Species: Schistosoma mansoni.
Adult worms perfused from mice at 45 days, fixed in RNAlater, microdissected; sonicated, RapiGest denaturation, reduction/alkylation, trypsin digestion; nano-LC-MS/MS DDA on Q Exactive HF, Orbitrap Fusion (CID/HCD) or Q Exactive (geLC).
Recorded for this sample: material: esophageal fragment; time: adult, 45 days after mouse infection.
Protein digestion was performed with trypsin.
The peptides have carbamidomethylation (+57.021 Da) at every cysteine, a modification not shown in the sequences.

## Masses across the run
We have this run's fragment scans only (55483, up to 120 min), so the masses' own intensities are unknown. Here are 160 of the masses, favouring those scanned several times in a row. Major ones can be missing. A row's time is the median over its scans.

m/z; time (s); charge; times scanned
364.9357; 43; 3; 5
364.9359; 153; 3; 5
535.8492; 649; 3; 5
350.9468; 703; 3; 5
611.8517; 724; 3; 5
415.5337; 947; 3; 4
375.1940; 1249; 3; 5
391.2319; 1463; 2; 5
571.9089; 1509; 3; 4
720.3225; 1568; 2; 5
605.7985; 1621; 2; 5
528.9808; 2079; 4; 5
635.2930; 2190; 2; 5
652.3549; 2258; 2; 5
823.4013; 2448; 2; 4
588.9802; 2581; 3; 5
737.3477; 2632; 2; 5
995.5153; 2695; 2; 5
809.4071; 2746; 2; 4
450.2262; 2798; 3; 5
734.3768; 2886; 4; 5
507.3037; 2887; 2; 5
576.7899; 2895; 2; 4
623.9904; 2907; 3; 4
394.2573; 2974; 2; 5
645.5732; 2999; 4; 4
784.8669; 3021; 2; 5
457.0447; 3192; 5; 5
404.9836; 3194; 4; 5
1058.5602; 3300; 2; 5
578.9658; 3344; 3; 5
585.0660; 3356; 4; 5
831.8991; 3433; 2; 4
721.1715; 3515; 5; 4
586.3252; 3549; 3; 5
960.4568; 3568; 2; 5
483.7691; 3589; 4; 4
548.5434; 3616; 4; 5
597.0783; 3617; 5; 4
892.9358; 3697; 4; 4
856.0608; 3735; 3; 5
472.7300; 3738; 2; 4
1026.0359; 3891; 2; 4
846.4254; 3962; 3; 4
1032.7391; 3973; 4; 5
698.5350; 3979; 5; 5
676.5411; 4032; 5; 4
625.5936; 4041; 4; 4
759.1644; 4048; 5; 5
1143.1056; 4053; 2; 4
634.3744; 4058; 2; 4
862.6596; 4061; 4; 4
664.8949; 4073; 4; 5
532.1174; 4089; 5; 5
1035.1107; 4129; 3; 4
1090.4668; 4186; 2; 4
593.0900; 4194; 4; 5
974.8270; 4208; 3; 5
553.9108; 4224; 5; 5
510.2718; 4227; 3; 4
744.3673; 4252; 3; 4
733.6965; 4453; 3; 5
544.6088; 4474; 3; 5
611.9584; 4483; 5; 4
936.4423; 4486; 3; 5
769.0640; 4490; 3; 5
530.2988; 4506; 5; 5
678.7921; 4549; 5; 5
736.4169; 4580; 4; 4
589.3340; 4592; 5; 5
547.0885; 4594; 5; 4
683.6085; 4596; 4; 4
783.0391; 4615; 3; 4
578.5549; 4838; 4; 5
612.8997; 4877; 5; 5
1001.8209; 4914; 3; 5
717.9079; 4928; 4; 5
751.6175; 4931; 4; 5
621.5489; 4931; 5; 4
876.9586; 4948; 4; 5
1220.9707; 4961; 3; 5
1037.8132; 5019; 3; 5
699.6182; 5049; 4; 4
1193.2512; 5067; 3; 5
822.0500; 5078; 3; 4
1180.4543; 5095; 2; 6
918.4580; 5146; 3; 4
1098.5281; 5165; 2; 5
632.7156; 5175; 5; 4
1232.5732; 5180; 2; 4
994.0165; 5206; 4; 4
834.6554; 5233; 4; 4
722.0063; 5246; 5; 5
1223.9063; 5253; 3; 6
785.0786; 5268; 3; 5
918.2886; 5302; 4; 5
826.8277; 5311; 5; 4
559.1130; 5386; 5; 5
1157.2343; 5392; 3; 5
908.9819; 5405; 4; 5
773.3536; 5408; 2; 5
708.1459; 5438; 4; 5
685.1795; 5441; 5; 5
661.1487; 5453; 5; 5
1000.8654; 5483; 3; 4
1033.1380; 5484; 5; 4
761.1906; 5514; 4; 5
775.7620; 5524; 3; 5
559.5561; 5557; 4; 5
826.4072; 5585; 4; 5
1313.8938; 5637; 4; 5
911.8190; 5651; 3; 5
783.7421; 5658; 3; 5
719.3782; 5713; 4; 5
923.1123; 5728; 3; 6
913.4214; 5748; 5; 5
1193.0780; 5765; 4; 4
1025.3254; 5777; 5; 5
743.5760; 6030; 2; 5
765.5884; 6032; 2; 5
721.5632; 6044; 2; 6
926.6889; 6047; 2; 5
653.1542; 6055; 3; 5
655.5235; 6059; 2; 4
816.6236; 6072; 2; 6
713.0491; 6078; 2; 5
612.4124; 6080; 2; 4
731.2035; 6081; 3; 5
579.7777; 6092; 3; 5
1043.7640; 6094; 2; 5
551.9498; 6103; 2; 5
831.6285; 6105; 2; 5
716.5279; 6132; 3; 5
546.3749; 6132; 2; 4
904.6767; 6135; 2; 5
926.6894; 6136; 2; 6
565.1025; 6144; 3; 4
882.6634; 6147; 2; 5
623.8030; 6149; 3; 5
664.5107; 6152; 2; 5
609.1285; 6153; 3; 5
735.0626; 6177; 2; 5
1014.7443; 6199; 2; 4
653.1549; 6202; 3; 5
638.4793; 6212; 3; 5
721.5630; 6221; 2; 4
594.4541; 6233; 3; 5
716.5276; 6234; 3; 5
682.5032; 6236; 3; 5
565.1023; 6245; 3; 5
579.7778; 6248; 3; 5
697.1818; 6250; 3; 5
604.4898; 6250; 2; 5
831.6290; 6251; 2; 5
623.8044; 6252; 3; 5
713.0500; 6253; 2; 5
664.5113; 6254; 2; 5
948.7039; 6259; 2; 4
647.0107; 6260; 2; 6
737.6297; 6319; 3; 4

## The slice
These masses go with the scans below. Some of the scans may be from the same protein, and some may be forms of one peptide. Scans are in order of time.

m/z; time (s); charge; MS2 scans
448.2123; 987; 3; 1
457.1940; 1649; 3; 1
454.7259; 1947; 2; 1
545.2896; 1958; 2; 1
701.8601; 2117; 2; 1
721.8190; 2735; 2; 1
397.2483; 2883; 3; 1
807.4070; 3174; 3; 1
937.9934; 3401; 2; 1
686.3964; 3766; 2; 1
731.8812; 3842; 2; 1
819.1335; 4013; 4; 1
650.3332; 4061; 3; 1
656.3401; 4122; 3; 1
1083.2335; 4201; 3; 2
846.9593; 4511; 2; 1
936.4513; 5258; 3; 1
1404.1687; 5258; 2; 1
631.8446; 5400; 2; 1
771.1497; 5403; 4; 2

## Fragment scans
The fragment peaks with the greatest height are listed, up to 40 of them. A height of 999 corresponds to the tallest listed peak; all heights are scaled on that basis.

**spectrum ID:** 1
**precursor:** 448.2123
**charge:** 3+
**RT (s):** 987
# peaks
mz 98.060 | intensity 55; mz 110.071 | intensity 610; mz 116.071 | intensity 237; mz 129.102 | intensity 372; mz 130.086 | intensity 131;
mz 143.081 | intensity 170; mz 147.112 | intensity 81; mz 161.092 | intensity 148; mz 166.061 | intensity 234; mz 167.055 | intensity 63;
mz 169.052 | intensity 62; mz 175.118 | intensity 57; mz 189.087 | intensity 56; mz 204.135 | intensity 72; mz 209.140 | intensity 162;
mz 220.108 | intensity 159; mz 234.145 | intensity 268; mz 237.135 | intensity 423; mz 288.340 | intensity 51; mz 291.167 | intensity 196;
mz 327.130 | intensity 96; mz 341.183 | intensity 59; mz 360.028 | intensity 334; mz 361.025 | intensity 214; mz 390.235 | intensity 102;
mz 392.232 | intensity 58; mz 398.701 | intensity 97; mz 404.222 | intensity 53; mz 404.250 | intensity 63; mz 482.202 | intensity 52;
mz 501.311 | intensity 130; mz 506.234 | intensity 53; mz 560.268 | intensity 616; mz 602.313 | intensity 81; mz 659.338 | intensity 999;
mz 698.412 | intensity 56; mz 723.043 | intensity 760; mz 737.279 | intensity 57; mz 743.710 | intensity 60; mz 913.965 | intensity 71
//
Marked peaks: 110.071 imm H, 129.102 y1-H2O, 130.086 y1-NH3, 147.112 y1, 161.092 a2, 189.087 b2, 234.145 y2, 327.130 b6-NH3++, 482.202 internal-TEHN, 560.268 y5
Top candidate: STTEHNLPNDSK
Match confidence: probable, 90%
Apparently also in the isolation window: VHGPDVSGK [z=2] - 204.135 y2, 237.135 b2, 291.167 y3, 390.235 y4, 506.234 b5, 602.313 y6, 659.338 y7

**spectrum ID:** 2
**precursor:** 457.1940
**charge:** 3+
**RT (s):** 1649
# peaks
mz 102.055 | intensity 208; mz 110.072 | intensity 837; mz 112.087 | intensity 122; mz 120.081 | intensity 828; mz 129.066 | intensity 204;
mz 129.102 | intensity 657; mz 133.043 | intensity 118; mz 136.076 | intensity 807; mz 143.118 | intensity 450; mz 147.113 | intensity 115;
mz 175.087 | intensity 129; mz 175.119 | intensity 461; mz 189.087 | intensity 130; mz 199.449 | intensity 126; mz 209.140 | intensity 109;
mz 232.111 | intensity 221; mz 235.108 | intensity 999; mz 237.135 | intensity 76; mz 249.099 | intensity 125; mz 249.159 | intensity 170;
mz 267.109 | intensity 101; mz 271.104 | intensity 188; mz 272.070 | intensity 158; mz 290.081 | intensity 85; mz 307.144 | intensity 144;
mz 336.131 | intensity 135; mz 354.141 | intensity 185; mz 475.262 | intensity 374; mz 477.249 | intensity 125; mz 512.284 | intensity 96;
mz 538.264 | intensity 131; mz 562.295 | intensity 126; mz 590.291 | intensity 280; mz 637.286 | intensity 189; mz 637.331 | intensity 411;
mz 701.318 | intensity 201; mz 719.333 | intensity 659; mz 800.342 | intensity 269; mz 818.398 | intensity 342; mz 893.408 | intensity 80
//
Marked peaks: 102.055 imm E, 112.087 imm R-NH3, 120.081 imm F, 133.043 imm C(cam), 175.119 y1, 235.108 a2, 475.262 y4, 590.291 y5, 701.318 y6-H2O, 719.333 y6, 818.398 y7
Top candidate: DFECVEDGKDR
Match confidence: secure, 99%

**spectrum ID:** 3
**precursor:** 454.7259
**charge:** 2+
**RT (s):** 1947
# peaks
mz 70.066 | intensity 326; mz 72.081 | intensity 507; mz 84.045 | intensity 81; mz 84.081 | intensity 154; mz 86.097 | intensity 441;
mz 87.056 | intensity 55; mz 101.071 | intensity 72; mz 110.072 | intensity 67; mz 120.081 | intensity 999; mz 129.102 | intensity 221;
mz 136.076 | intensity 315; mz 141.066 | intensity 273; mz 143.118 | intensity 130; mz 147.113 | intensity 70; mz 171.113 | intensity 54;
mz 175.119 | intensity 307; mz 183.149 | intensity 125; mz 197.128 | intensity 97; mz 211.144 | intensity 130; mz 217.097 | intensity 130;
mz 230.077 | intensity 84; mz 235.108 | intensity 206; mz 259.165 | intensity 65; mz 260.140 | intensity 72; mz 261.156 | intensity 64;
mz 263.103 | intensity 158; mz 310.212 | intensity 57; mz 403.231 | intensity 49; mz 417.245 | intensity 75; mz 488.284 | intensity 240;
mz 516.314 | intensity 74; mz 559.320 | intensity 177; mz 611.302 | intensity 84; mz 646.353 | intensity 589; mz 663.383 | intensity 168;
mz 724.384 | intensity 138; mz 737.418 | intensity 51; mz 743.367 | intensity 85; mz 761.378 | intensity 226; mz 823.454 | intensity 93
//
Marked peaks: 84.045 imm E-H2O, 86.097 imm L/I, 120.081 imm F, 175.119 y1, 235.108 a2, 263.103 b2, 417.245 y3, 488.284 y4, 559.320 y5, 646.353 y6, 743.367 y7-H2O, 761.378 y7
Top candidate: FDSAALER
Match confidence: secure, 99%

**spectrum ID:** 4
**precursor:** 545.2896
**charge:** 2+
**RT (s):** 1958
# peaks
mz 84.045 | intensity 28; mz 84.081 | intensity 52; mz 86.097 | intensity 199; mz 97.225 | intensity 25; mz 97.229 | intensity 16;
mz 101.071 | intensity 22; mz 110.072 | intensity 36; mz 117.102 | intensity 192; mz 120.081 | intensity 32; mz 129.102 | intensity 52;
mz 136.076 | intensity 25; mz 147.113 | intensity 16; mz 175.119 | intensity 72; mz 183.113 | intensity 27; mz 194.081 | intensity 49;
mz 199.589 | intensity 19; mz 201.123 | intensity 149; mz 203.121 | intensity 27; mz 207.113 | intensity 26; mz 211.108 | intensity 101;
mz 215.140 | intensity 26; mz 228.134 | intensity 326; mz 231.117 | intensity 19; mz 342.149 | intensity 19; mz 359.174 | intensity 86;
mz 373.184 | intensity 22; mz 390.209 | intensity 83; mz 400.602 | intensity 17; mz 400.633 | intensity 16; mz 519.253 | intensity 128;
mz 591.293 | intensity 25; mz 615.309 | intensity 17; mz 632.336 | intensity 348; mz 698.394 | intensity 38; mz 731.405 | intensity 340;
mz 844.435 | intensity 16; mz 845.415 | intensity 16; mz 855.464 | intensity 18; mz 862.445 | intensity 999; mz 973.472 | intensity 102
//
Marked peaks: 84.045 imm E-H2O, 86.097 imm L/I, 101.071 imm Q, 175.119 y1, 203.121 internal-MV-CO, 211.108 b2-NH3, 228.134 b2, 231.117 internal-MV, 342.149 b3-NH3, 359.174 b3, 373.184 y3-NH3, 390.209 y3, 519.253 y4, 615.309 y5-NH3, 632.336 y5, 731.405 y6, 844.435 y7-H2O, 845.415 y7-NH3, 862.445 y7, 973.472 y8-NH3
Top candidate: VQMVIEQSR
Match confidence: secure, 99%

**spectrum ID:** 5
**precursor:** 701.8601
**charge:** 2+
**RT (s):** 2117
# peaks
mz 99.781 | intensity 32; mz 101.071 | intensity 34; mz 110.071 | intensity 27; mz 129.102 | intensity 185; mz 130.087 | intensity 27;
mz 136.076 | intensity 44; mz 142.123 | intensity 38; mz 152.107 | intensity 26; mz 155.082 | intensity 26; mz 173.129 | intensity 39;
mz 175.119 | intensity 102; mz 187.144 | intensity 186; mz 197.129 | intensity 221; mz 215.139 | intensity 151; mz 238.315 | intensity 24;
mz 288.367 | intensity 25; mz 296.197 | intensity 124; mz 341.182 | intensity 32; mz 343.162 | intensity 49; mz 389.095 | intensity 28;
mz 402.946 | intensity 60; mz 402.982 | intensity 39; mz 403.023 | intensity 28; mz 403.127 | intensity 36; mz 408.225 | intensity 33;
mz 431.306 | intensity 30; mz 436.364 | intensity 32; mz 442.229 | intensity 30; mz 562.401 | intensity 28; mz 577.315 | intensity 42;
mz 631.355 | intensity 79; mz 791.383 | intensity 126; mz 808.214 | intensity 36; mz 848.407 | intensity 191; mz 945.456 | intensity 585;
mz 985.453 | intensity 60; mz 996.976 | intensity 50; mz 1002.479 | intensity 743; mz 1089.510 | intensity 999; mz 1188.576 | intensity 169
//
Marked peaks: 101.071 imm Q, 155.082 internal-GP, 175.119 y1, 187.144 a2, 197.129 b2-H2O, 215.139 b2, 296.197 b3-H2O, 341.182 internal-VSGP, 631.355 y5, 791.383 y6, 848.407 y7, 945.456 y8, 985.453 y9-NH3, 1002.479 y9, 1089.510 y10, 1188.576 y11
Top candidate: LTVSGPGCTLQNR
Match confidence: secure, 99%

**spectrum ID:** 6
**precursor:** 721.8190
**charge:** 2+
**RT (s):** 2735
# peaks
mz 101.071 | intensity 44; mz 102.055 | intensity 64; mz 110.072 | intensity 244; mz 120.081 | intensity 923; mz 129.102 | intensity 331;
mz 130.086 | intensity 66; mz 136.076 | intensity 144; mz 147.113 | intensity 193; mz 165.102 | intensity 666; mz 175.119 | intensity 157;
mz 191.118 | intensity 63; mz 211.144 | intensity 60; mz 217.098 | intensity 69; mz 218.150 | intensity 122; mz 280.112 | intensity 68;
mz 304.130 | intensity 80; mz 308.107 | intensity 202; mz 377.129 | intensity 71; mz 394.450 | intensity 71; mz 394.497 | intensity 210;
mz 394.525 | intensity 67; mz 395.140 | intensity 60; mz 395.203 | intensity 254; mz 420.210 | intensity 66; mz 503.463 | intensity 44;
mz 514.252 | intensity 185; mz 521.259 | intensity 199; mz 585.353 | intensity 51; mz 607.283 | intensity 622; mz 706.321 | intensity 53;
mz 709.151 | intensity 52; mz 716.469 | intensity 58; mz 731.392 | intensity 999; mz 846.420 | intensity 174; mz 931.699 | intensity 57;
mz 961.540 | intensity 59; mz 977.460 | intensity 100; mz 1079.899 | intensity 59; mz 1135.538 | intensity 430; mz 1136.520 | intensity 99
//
Marked peaks: 120.081 imm F, 129.102 y1-H2O, 130.086 y1-NH3, 147.113 y1, 211.144 internal-PL, 218.150 y2, 280.112 a2, 308.107 b2, 377.129 b3-H2O, 395.140 b3, 420.210 y4, 514.252 internal-PLTSD, 521.259 y5, 731.392 y7, 846.420 y8, 977.460 y9, 1135.538 y11
Top candidate: FCSAMDPLTSDAK
Match confidence: secure, 99%

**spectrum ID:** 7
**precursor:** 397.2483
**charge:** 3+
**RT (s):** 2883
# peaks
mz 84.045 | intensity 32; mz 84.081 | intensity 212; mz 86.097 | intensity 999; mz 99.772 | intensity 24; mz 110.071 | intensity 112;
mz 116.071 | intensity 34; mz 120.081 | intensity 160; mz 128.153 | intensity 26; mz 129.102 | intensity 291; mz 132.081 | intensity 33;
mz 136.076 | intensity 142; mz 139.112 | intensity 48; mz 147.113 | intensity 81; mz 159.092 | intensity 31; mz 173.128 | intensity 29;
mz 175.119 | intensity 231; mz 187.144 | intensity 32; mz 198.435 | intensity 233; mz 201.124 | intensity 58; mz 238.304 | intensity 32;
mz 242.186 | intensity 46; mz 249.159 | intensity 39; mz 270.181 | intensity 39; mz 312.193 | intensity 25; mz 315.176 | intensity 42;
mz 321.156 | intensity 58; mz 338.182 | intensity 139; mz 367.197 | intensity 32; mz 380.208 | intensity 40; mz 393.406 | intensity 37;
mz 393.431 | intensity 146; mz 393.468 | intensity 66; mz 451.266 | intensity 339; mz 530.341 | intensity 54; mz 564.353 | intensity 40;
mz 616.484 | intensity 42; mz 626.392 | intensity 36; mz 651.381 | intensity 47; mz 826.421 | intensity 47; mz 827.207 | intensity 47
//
Marked peaks: 84.081 imm K-NH3, 86.097 imm L/I, 136.076 imm Y, 173.128 internal-SL-CO, 175.119 y1, 201.124 internal-SL, 242.186 b2, 270.181 b5++, 321.156 y2-NH3, 338.182 y2, 451.266 y3, 564.353 y4, 626.392 b6, 651.381 y5
Top candidate: LKIPSSLIYR
Match confidence: secure, 99%

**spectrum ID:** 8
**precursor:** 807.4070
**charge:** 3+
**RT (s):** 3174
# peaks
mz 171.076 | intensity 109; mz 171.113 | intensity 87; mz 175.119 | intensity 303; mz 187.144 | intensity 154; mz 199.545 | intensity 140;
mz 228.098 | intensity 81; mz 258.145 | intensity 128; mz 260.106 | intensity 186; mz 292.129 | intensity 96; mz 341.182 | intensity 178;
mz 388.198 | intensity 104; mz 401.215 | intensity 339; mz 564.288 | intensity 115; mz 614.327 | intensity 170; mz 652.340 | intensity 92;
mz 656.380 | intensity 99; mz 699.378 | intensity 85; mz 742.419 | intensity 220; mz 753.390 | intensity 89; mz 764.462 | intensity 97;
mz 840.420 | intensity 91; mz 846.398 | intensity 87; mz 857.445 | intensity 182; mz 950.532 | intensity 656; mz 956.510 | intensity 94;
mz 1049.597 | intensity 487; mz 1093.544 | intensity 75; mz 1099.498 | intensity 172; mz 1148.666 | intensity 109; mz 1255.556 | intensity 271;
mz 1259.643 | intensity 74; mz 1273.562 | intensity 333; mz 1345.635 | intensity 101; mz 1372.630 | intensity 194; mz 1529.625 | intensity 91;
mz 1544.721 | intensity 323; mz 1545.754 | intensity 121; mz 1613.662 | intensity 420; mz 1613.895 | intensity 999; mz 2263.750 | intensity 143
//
Marked peaks: 171.113 b2, 175.119 y1, 258.145 b3, 341.182 b4-H2O, 401.215 y3, 614.327 y5, 742.419 y6, 840.420 y7-NH3, 846.398 y16++, 857.445 y7, 956.510 y8, 1544.721 y15, 1545.754 b17-H2O
Top candidate: IGSTLSGLFGGGDSTNVDKNVPER
Match confidence: probable, 90%

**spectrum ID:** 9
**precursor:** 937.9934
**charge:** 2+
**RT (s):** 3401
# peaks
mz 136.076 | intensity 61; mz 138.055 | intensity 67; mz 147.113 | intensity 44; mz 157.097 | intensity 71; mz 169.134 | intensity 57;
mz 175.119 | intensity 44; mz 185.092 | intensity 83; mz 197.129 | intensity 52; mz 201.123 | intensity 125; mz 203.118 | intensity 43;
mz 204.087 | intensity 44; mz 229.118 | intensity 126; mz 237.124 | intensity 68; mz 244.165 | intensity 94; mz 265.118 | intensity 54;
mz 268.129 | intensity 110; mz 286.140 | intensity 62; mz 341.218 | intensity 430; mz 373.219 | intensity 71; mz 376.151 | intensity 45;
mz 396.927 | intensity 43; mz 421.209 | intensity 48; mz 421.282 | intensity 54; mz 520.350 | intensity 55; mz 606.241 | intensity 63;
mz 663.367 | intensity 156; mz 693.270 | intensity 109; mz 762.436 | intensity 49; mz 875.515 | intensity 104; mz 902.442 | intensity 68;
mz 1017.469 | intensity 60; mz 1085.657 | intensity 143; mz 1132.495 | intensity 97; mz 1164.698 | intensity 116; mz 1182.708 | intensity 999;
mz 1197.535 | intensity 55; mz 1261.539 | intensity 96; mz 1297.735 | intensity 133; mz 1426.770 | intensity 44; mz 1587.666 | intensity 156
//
Marked peaks: 136.076 imm Y, 147.113 y1, 157.097 a2, 185.092 b2, 237.124 internal-TY-CO, 265.118 internal-TY, 268.129 b3-H2O, 286.140 b3, 421.282 internal-PPIL, 520.350 internal-PPILV, 606.241 internal-PTYED, 663.367 y6, 693.270 b6, 762.436 y7, 875.515 y8, 1085.657 y10, 1164.698 y11-H2O, 1182.708 y11, 1297.735 y12, 1426.770 y13
Top candidate: SPTYEDPPILVSTIQSK
Match confidence: secure, 99%

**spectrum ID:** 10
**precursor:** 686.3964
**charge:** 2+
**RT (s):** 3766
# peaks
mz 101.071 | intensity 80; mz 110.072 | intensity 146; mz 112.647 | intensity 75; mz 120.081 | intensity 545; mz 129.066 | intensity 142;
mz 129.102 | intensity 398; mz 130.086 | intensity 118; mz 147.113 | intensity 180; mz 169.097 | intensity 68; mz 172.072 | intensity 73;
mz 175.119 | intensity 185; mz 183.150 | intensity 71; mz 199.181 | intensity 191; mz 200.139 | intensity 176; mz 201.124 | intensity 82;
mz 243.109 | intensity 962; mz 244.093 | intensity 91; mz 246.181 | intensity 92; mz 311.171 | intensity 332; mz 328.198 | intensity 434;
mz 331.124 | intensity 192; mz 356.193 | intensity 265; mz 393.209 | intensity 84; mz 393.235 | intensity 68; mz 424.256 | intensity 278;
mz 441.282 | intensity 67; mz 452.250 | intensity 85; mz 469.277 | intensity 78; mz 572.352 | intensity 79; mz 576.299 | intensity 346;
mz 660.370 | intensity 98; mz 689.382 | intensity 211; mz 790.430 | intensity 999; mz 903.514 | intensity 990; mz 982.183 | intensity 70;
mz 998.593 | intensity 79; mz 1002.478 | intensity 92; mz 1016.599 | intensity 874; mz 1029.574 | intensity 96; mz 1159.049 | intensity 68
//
Marked peaks: 101.071 a2, 129.066 b2, 129.102 y1-H2O, 130.086 y1-NH3, 147.113 y1, 172.072 internal-GN, 201.124 internal-LS, 243.109 b3, 244.093 internal-NE, 246.181 y2, 328.198 a4, 331.124 internal-SNE, 356.193 b4, 441.282 a5, 452.250 b5-NH3, 469.277 b5, 576.299 y5, 689.382 y6, 790.430 y7, 903.514 y8, 998.593 y9-H2O, 1016.599 y9
Top candidate: AGNILLTLSNEVK
Match confidence: secure, 99%

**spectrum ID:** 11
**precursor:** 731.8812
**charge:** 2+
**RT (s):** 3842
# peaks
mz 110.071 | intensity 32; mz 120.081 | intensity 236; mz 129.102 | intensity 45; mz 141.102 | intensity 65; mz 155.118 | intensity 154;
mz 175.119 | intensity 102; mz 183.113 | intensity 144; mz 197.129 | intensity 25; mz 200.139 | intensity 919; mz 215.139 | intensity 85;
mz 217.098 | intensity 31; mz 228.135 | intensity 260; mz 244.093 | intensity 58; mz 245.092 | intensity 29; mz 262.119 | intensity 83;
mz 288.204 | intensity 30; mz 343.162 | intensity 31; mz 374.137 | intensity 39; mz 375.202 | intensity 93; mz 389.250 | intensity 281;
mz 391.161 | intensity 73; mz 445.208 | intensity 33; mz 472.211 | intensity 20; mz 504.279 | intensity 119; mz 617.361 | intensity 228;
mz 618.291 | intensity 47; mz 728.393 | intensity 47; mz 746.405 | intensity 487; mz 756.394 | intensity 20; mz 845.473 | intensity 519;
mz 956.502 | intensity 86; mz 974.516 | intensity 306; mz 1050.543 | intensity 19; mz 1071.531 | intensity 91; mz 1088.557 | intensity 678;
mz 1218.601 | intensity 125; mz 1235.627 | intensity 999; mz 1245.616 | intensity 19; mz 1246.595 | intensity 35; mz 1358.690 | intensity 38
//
Marked peaks: 120.081 imm F, 175.119 y1, 197.129 internal-TL-H2O, 200.139 a2, 215.139 internal-TL, 228.135 b2, 244.093 internal-NE, 262.119 internal-FN, 288.204 y2, 343.162 internal-NEV, 375.202 b3, 389.250 y3, 391.161 internal-FNE, 504.279 y4, 617.361 y5, 618.291 b5, 728.393 y6-H2O, 746.405 y6, 845.473 y7, 956.502 y8-H2O, 974.516 y8, 1071.531 y9-NH3, 1088.557 y9, 1218.601 y10-NH3, 1235.627 y10
Top candidate: NIFNEVEIDTLR
Match confidence: secure, 99%

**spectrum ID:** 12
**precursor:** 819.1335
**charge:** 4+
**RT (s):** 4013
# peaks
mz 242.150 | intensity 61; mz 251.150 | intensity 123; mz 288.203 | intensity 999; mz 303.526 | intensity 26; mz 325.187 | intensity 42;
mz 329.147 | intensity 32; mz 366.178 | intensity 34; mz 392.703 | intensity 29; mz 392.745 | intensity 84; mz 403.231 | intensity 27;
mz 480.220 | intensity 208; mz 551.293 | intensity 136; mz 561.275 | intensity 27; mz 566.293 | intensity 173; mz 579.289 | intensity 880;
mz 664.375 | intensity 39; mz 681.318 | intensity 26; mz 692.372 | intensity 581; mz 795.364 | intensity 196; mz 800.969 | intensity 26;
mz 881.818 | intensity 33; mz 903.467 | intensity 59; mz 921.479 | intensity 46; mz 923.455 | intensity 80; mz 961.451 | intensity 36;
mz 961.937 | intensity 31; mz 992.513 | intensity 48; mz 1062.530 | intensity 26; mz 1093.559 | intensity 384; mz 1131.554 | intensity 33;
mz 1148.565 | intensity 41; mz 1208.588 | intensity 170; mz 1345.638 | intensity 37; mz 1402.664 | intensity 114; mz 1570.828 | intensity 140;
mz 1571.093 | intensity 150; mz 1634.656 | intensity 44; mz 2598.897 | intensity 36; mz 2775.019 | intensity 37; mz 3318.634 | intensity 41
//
Marked peaks: 242.150 internal-LQ, 251.150 b2, 288.203 y2, 329.147 internal-DNV, 366.178 b3, 403.231 y3, 480.220 b4, 551.293 a5, 561.275 b5-H2O, 566.293 y4, 579.289 b5, 664.375 a6, 681.318 y5, 692.372 b6, 795.364 y6, 903.467 b8-H2O, 921.479 b8, 923.455 y7, 992.513 b9, 1062.530 b10-NH3, 1093.559 y9, 1148.565 b11-H2O, 1208.588 y10, 1345.638 y11, 1402.664 y12
Top candidate: HLDNVLQTASSWFDEQGHDGLKNDYDIR
Match confidence: secure, 99%

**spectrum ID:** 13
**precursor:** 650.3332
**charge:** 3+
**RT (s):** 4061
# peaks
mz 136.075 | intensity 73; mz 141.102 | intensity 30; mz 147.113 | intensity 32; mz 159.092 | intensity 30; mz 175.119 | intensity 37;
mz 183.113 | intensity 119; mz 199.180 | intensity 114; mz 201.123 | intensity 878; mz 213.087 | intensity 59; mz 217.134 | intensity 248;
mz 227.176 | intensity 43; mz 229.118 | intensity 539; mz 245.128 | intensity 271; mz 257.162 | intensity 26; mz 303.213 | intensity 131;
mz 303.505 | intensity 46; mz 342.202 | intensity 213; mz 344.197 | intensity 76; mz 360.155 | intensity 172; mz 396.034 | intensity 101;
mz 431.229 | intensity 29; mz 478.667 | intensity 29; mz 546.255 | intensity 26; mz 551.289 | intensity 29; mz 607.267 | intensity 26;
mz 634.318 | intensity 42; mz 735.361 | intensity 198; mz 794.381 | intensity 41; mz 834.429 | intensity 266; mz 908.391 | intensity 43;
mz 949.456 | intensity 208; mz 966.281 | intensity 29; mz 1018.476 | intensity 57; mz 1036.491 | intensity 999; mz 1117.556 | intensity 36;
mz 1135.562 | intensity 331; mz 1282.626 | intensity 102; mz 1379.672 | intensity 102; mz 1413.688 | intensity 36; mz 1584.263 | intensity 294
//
Marked peaks: 147.113 y1, 199.180 internal-LL-CO, 201.123 a2, 213.087 internal-DP, 217.134 internal-PF-CO, 227.176 internal-LL, 229.118 b2, 245.128 internal-PF, 303.213 y2, 342.202 b3, 344.197 internal-PFV, 360.155 internal-DPF, 431.229 internal-PFVS, 546.255 internal-PFVSD, 634.318 y5, 735.361 y6, 834.429 y7, 949.456 y8, 1018.476 y9-H2O, 1036.491 y9, 1117.556 y10-H2O, 1135.562 y10, 1282.626 y11, 1379.672 y12
Top candidate: DLLLDPFVSDVTESDRK
Match confidence: secure, 99%

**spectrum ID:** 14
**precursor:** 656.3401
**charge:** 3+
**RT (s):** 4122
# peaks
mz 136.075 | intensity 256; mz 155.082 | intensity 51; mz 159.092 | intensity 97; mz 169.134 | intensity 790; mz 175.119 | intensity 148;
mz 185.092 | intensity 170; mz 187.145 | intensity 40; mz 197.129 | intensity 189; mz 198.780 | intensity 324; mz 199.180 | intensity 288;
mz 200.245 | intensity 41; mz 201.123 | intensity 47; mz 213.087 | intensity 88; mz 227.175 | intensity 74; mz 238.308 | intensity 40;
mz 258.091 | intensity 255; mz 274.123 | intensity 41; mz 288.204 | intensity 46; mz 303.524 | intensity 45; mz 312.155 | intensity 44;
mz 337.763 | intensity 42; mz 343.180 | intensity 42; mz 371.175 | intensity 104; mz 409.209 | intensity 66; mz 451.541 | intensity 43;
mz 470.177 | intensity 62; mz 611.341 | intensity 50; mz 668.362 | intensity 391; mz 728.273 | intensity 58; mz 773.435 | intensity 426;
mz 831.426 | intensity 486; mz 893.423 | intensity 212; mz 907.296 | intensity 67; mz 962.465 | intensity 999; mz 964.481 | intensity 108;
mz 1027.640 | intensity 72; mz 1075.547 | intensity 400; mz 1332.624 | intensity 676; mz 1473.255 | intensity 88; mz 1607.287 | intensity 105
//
Marked peaks: 136.075 imm Y, 159.092 imm W, 169.134 internal-PV-CO, 175.119 y1, 185.092 internal-PD-CO, 197.129 internal-PV, 199.180 a2, 213.087 internal-PD, 227.175 b2, 258.091 internal-PC, 274.123 internal-CI, 288.204 y2, 312.155 internal-VPD, 371.175 internal-PCI, 409.209 internal-PVPD, 611.341 y4, 668.362 y5, 831.426 y6, 962.465 y7, 1075.547 y8, 1332.624 y10
Top candidate: LLPVPDPCIMYGWHIR
Match confidence: secure, 99%

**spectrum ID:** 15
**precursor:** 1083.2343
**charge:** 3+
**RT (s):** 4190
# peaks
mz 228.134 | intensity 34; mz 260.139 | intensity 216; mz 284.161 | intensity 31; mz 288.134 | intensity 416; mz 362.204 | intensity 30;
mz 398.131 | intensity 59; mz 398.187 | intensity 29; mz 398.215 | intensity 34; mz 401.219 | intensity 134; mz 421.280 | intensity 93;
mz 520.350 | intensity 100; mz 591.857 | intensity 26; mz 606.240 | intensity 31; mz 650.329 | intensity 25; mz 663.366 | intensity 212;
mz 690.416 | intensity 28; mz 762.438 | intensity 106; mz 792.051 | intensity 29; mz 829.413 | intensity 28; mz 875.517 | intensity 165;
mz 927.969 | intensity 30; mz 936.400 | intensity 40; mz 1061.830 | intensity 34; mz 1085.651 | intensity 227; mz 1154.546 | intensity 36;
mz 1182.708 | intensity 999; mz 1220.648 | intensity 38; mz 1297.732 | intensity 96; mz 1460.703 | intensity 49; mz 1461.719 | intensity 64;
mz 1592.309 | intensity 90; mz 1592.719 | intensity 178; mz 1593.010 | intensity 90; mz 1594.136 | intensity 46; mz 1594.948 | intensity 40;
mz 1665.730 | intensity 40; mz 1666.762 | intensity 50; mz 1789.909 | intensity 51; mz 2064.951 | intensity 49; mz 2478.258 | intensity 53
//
Against scan 9, this peptide measures about 1372.71 Da heavier. The peaks in common include scan 9's y6, y7, y8, y10, y11 and y12.
Marked peaks: 260.139 a2, 288.134 b2, 362.204 y3, 401.219 b3, 421.280 internal-PPIL, 520.350 internal-PPILV, 591.857 y11++, 606.240 internal-PTYED, 663.366 y6, 762.438 y7, 875.517 y8, 1085.651 y10, 1182.708 y11, 1297.732 y12
Top candidate: TWLAESTEVLDKSPTYEDPPILVSTIQSK
Match confidence: probable, 90%

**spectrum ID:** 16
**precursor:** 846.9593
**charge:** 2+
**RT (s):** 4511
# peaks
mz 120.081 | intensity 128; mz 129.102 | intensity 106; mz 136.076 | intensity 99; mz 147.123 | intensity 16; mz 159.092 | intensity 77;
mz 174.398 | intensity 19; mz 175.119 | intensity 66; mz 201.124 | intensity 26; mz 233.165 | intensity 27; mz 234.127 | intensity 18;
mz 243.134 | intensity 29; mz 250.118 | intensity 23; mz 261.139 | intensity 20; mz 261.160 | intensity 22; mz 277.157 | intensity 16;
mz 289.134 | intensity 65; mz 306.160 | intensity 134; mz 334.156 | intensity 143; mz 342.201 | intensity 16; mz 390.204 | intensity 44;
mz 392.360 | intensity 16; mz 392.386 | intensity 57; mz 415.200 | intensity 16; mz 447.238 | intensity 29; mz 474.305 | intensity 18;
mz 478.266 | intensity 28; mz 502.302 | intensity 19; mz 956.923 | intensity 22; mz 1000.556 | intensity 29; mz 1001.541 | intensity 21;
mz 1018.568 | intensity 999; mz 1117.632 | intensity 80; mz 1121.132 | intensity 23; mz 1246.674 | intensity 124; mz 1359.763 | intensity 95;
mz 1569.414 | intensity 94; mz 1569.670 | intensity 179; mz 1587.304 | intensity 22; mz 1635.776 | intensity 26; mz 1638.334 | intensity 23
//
Marked peaks: 120.081 imm F, 136.076 imm Y, 159.092 imm W, 175.119 y1, 233.165 internal-FI-CO, 243.134 internal-IE, 261.160 internal-FI, 306.160 a2, 334.156 b2, 342.201 internal-IEV, 390.204 internal-FIE, 447.238 b3, 1000.556 y10-H2O, 1001.541 y10-NH3, 1018.568 y10, 1117.632 y11, 1246.674 y12, 1359.763 y13
Top candidate: WFIEVPYGATAGILR
Match confidence: probable, 90%

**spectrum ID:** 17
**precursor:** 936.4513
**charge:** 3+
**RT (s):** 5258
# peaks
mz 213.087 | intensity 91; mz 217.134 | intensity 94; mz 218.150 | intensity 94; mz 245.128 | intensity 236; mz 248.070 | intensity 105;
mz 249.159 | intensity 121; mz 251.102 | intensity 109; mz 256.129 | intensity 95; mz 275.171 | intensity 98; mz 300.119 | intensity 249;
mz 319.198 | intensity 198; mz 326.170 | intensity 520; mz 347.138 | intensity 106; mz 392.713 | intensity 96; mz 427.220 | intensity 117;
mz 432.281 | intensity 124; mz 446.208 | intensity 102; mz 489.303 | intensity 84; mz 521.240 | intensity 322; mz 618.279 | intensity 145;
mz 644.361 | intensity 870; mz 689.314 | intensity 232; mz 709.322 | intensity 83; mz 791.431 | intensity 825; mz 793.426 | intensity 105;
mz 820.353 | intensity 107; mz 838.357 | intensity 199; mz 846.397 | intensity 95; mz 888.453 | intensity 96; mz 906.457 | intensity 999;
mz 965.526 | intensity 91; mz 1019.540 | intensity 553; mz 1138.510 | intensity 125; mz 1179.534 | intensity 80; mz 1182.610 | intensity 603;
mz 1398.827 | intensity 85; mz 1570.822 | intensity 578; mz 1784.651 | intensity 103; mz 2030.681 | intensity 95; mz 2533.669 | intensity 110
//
Marked peaks: 213.087 internal-PD, 217.134 internal-PF-CO, 218.150 y2, 245.128 internal-PF, 300.119 b3-H2O, 319.198 y3, 326.170 internal-PID, 427.220 internal-PDLT, 432.281 y4, 521.240 internal-EPFF, 618.279 internal-PIDYE, 644.361 y6, 689.314 internal-PIDYEA, 709.322 b6, 791.431 y7, 820.353 b7-H2O, 838.357 b7, 888.453 y8-H2O, 906.457 y8, 1019.540 y9, 1182.610 y10
Top candidate: STEPFFEPIDYEAVYLDFPDLTAK
Match confidence: probable, 90%
Apparently also in the isolation window: SCVVVSGATTAIEIAEQQFTEVTIGAK [z=3] - 248.070 b2, 275.171 y3, 347.138 b3, 446.208 b4, 489.303 y5, 965.526 y9

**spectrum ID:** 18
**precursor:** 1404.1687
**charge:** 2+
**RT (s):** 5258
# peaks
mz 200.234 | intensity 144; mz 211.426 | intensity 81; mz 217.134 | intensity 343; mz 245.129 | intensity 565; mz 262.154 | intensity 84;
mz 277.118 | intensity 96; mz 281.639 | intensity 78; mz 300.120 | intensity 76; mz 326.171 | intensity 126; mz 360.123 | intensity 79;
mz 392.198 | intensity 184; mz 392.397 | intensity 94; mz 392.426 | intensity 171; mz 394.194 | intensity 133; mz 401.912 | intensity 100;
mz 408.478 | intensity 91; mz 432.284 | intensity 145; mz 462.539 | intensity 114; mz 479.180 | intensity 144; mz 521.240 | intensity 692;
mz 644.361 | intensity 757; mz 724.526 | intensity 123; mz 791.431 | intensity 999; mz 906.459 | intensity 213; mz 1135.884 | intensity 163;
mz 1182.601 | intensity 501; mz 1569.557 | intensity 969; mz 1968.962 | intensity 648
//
The same neutral mass as scan 17, in a different charge state and at about the same time. Shared peaks include that scan's y4, y6, y7, y8 and y10.
Marked peaks: 300.120 b3-H2O, 326.171 internal-PID, 392.198 internal-PFF, 432.284 y4, 479.180 internal-DYEA, 521.240 internal-EPFF, 644.361 y6, 791.431 y7, 906.459 y8, 1182.601 y10
Top candidate: STEPFFEPIDYEAVYLDFPDLTAK
Match confidence: uncertain, 60%

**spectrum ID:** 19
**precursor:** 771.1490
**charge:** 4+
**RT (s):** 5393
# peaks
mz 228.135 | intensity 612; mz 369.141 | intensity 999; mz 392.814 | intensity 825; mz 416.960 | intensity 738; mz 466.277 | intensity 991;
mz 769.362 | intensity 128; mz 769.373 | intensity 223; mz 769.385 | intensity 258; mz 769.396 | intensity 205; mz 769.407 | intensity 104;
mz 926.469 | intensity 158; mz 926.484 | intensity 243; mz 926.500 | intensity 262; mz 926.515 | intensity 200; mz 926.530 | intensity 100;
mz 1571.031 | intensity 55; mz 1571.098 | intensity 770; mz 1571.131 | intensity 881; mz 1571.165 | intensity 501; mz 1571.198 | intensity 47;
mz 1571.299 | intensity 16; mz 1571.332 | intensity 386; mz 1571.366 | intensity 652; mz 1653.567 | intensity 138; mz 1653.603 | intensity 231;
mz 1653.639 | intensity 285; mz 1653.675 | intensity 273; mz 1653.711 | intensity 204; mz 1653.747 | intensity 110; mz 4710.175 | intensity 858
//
Marked peaks: 466.277 y3, 769.385 y6, 926.500 b9
Top candidate: AALDQSINLLETLLINTNDM(+15.99)ISTDYRK
Match confidence: uncertain, 60%

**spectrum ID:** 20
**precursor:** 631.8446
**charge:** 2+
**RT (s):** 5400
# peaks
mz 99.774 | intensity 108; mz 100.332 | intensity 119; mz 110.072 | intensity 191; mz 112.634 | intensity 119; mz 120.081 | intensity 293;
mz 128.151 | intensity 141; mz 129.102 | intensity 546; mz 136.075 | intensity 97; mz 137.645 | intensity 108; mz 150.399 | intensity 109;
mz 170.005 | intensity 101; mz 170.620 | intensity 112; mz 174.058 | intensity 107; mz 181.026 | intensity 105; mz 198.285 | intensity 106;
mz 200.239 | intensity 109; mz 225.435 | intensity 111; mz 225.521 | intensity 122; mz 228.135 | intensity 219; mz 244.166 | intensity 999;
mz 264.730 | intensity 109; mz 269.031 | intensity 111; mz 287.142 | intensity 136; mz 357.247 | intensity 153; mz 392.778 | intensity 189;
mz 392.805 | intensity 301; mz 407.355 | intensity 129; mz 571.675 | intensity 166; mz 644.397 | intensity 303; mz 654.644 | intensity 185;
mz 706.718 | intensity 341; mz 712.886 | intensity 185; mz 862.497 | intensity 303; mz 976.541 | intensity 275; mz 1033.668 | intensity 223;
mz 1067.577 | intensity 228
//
Marked peaks: 120.081 imm F, 129.102 y1-H2O, 174.058 b1, 244.166 y2, 287.142 b2, 357.247 y3, 644.397 y6, 862.497 y8, 976.541 y9
Top candidate: (+42.01)-MINAFSSLLPK
Match confidence: secure, 99%

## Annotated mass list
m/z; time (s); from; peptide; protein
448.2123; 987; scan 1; STTEHNLPNDSK; Tripeptidyl-peptidase 2 (A0A5K4EMY1)
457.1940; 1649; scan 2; DFECVEDGKDR; Putative liquid facets (A0A3Q0KE09)
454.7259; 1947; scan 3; FDSAALER; Putative ATPase (A0A3Q0KS56)
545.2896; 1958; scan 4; VQMVIEQSR; Putative liquid facets (A0A3Q0KE09)
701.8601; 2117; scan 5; LTVSGPGCTLQNR; Tripeptidyl-peptidase 2 (A0A5K4EMY1)
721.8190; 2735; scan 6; FCSAMDPLTSDAK; Tripeptidyl-peptidase 2 (A0A5K4EMY1)
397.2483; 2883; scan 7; LKIPSSLIYR; Tripeptidyl-peptidase 2 (A0A5K4EMY1)
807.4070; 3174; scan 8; IGSTLSGLFGGGDSTNVDKNVPER; Hypoxia up-regulated protein 1 (A0A5K4EHY0)
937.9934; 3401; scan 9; SPTYEDPPILVSTIQSK; Hypoxia up-regulated protein 1 (A0A5K4EHY0)
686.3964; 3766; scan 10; AGNILLTLSNEVK; LOK-like protein kinase (A0A5K4FBA9)
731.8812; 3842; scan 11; NIFNEVEIDTLR; Hypoxia up-regulated protein 1 (A0A5K4EHY0)
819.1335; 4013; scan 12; HLDNVLQTASSWFDEQGHDGLKNDYDIR; Hypoxia up-regulated protein 1 (A0A5K4EHY0)
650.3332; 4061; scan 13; DLLLDPFVSDVTESDRK; LOK-like protein kinase (A0A5K4FBA9)
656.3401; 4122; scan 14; LLPVPDPCIMYGWHIR; Tripeptidyl-peptidase 2 (A0A5K4EMY1)
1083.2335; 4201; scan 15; TWLAESTEVLDKSPTYEDPPILVSTIQSK; Hypoxia up-regulated protein 1 (A0A5K4EHY0)
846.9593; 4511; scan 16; WFIEVPYGATAGILR; Tripeptidyl-peptidase 2 (A0A5K4EMY1)
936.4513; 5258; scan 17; STEPFFEPIDYEAVYLDFPDLTAK; Hypoxia up-regulated protein 1 (A0A5K4EHY0)
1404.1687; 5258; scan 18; STEPFFEPIDYEAVYLDFPDLTAK (uncertain); Hypoxia up-regulated protein 1 (A0A5K4EHY0), if the peptide is right
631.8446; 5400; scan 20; (+42.01)-MINAFSSLLPK; Tripeptidyl-peptidase 2 (A0A5K4EMY1)
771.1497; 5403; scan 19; AALDQSINLLETLLINTNDM(+15.99)ISTDYRK (uncertain); Hypoxia up-regulated protein 1 (A0A5K4EHY0), if the peptide is right

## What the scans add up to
- Scans 1, 5, 6, 7, 14, 16 and 20: 7 peptides of Tripeptidyl-peptidase 2 (A0A5K4EMY1). These scans cover residues 1-11, 630-639, 717-745, 996-1010, 1363-1375 and 1723-1734 of its 2237 residues.
- Scans 2 and 4: 2 peptides of Putative liquid facets (A0A3Q0KE09). These scans cover residues 105-115 and 249-257 of its 594 residues.
- Scans 8, 9, 11, 12, 15 and 17: 6 peptides of Hypoxia up-regulated protein 1 (A0A5K4EHY0). These scans cover residues 575-598, 651-674, 729-756, 837-848 and 856-884 of its 965 residues. Scans 18 and 19 may belong here too.
- Scans 10 and 13: 2 peptides of LOK-like protein kinase (A0A5K4FBA9). These scans cover residues 158-170 and 285-301 of its 1056 residues.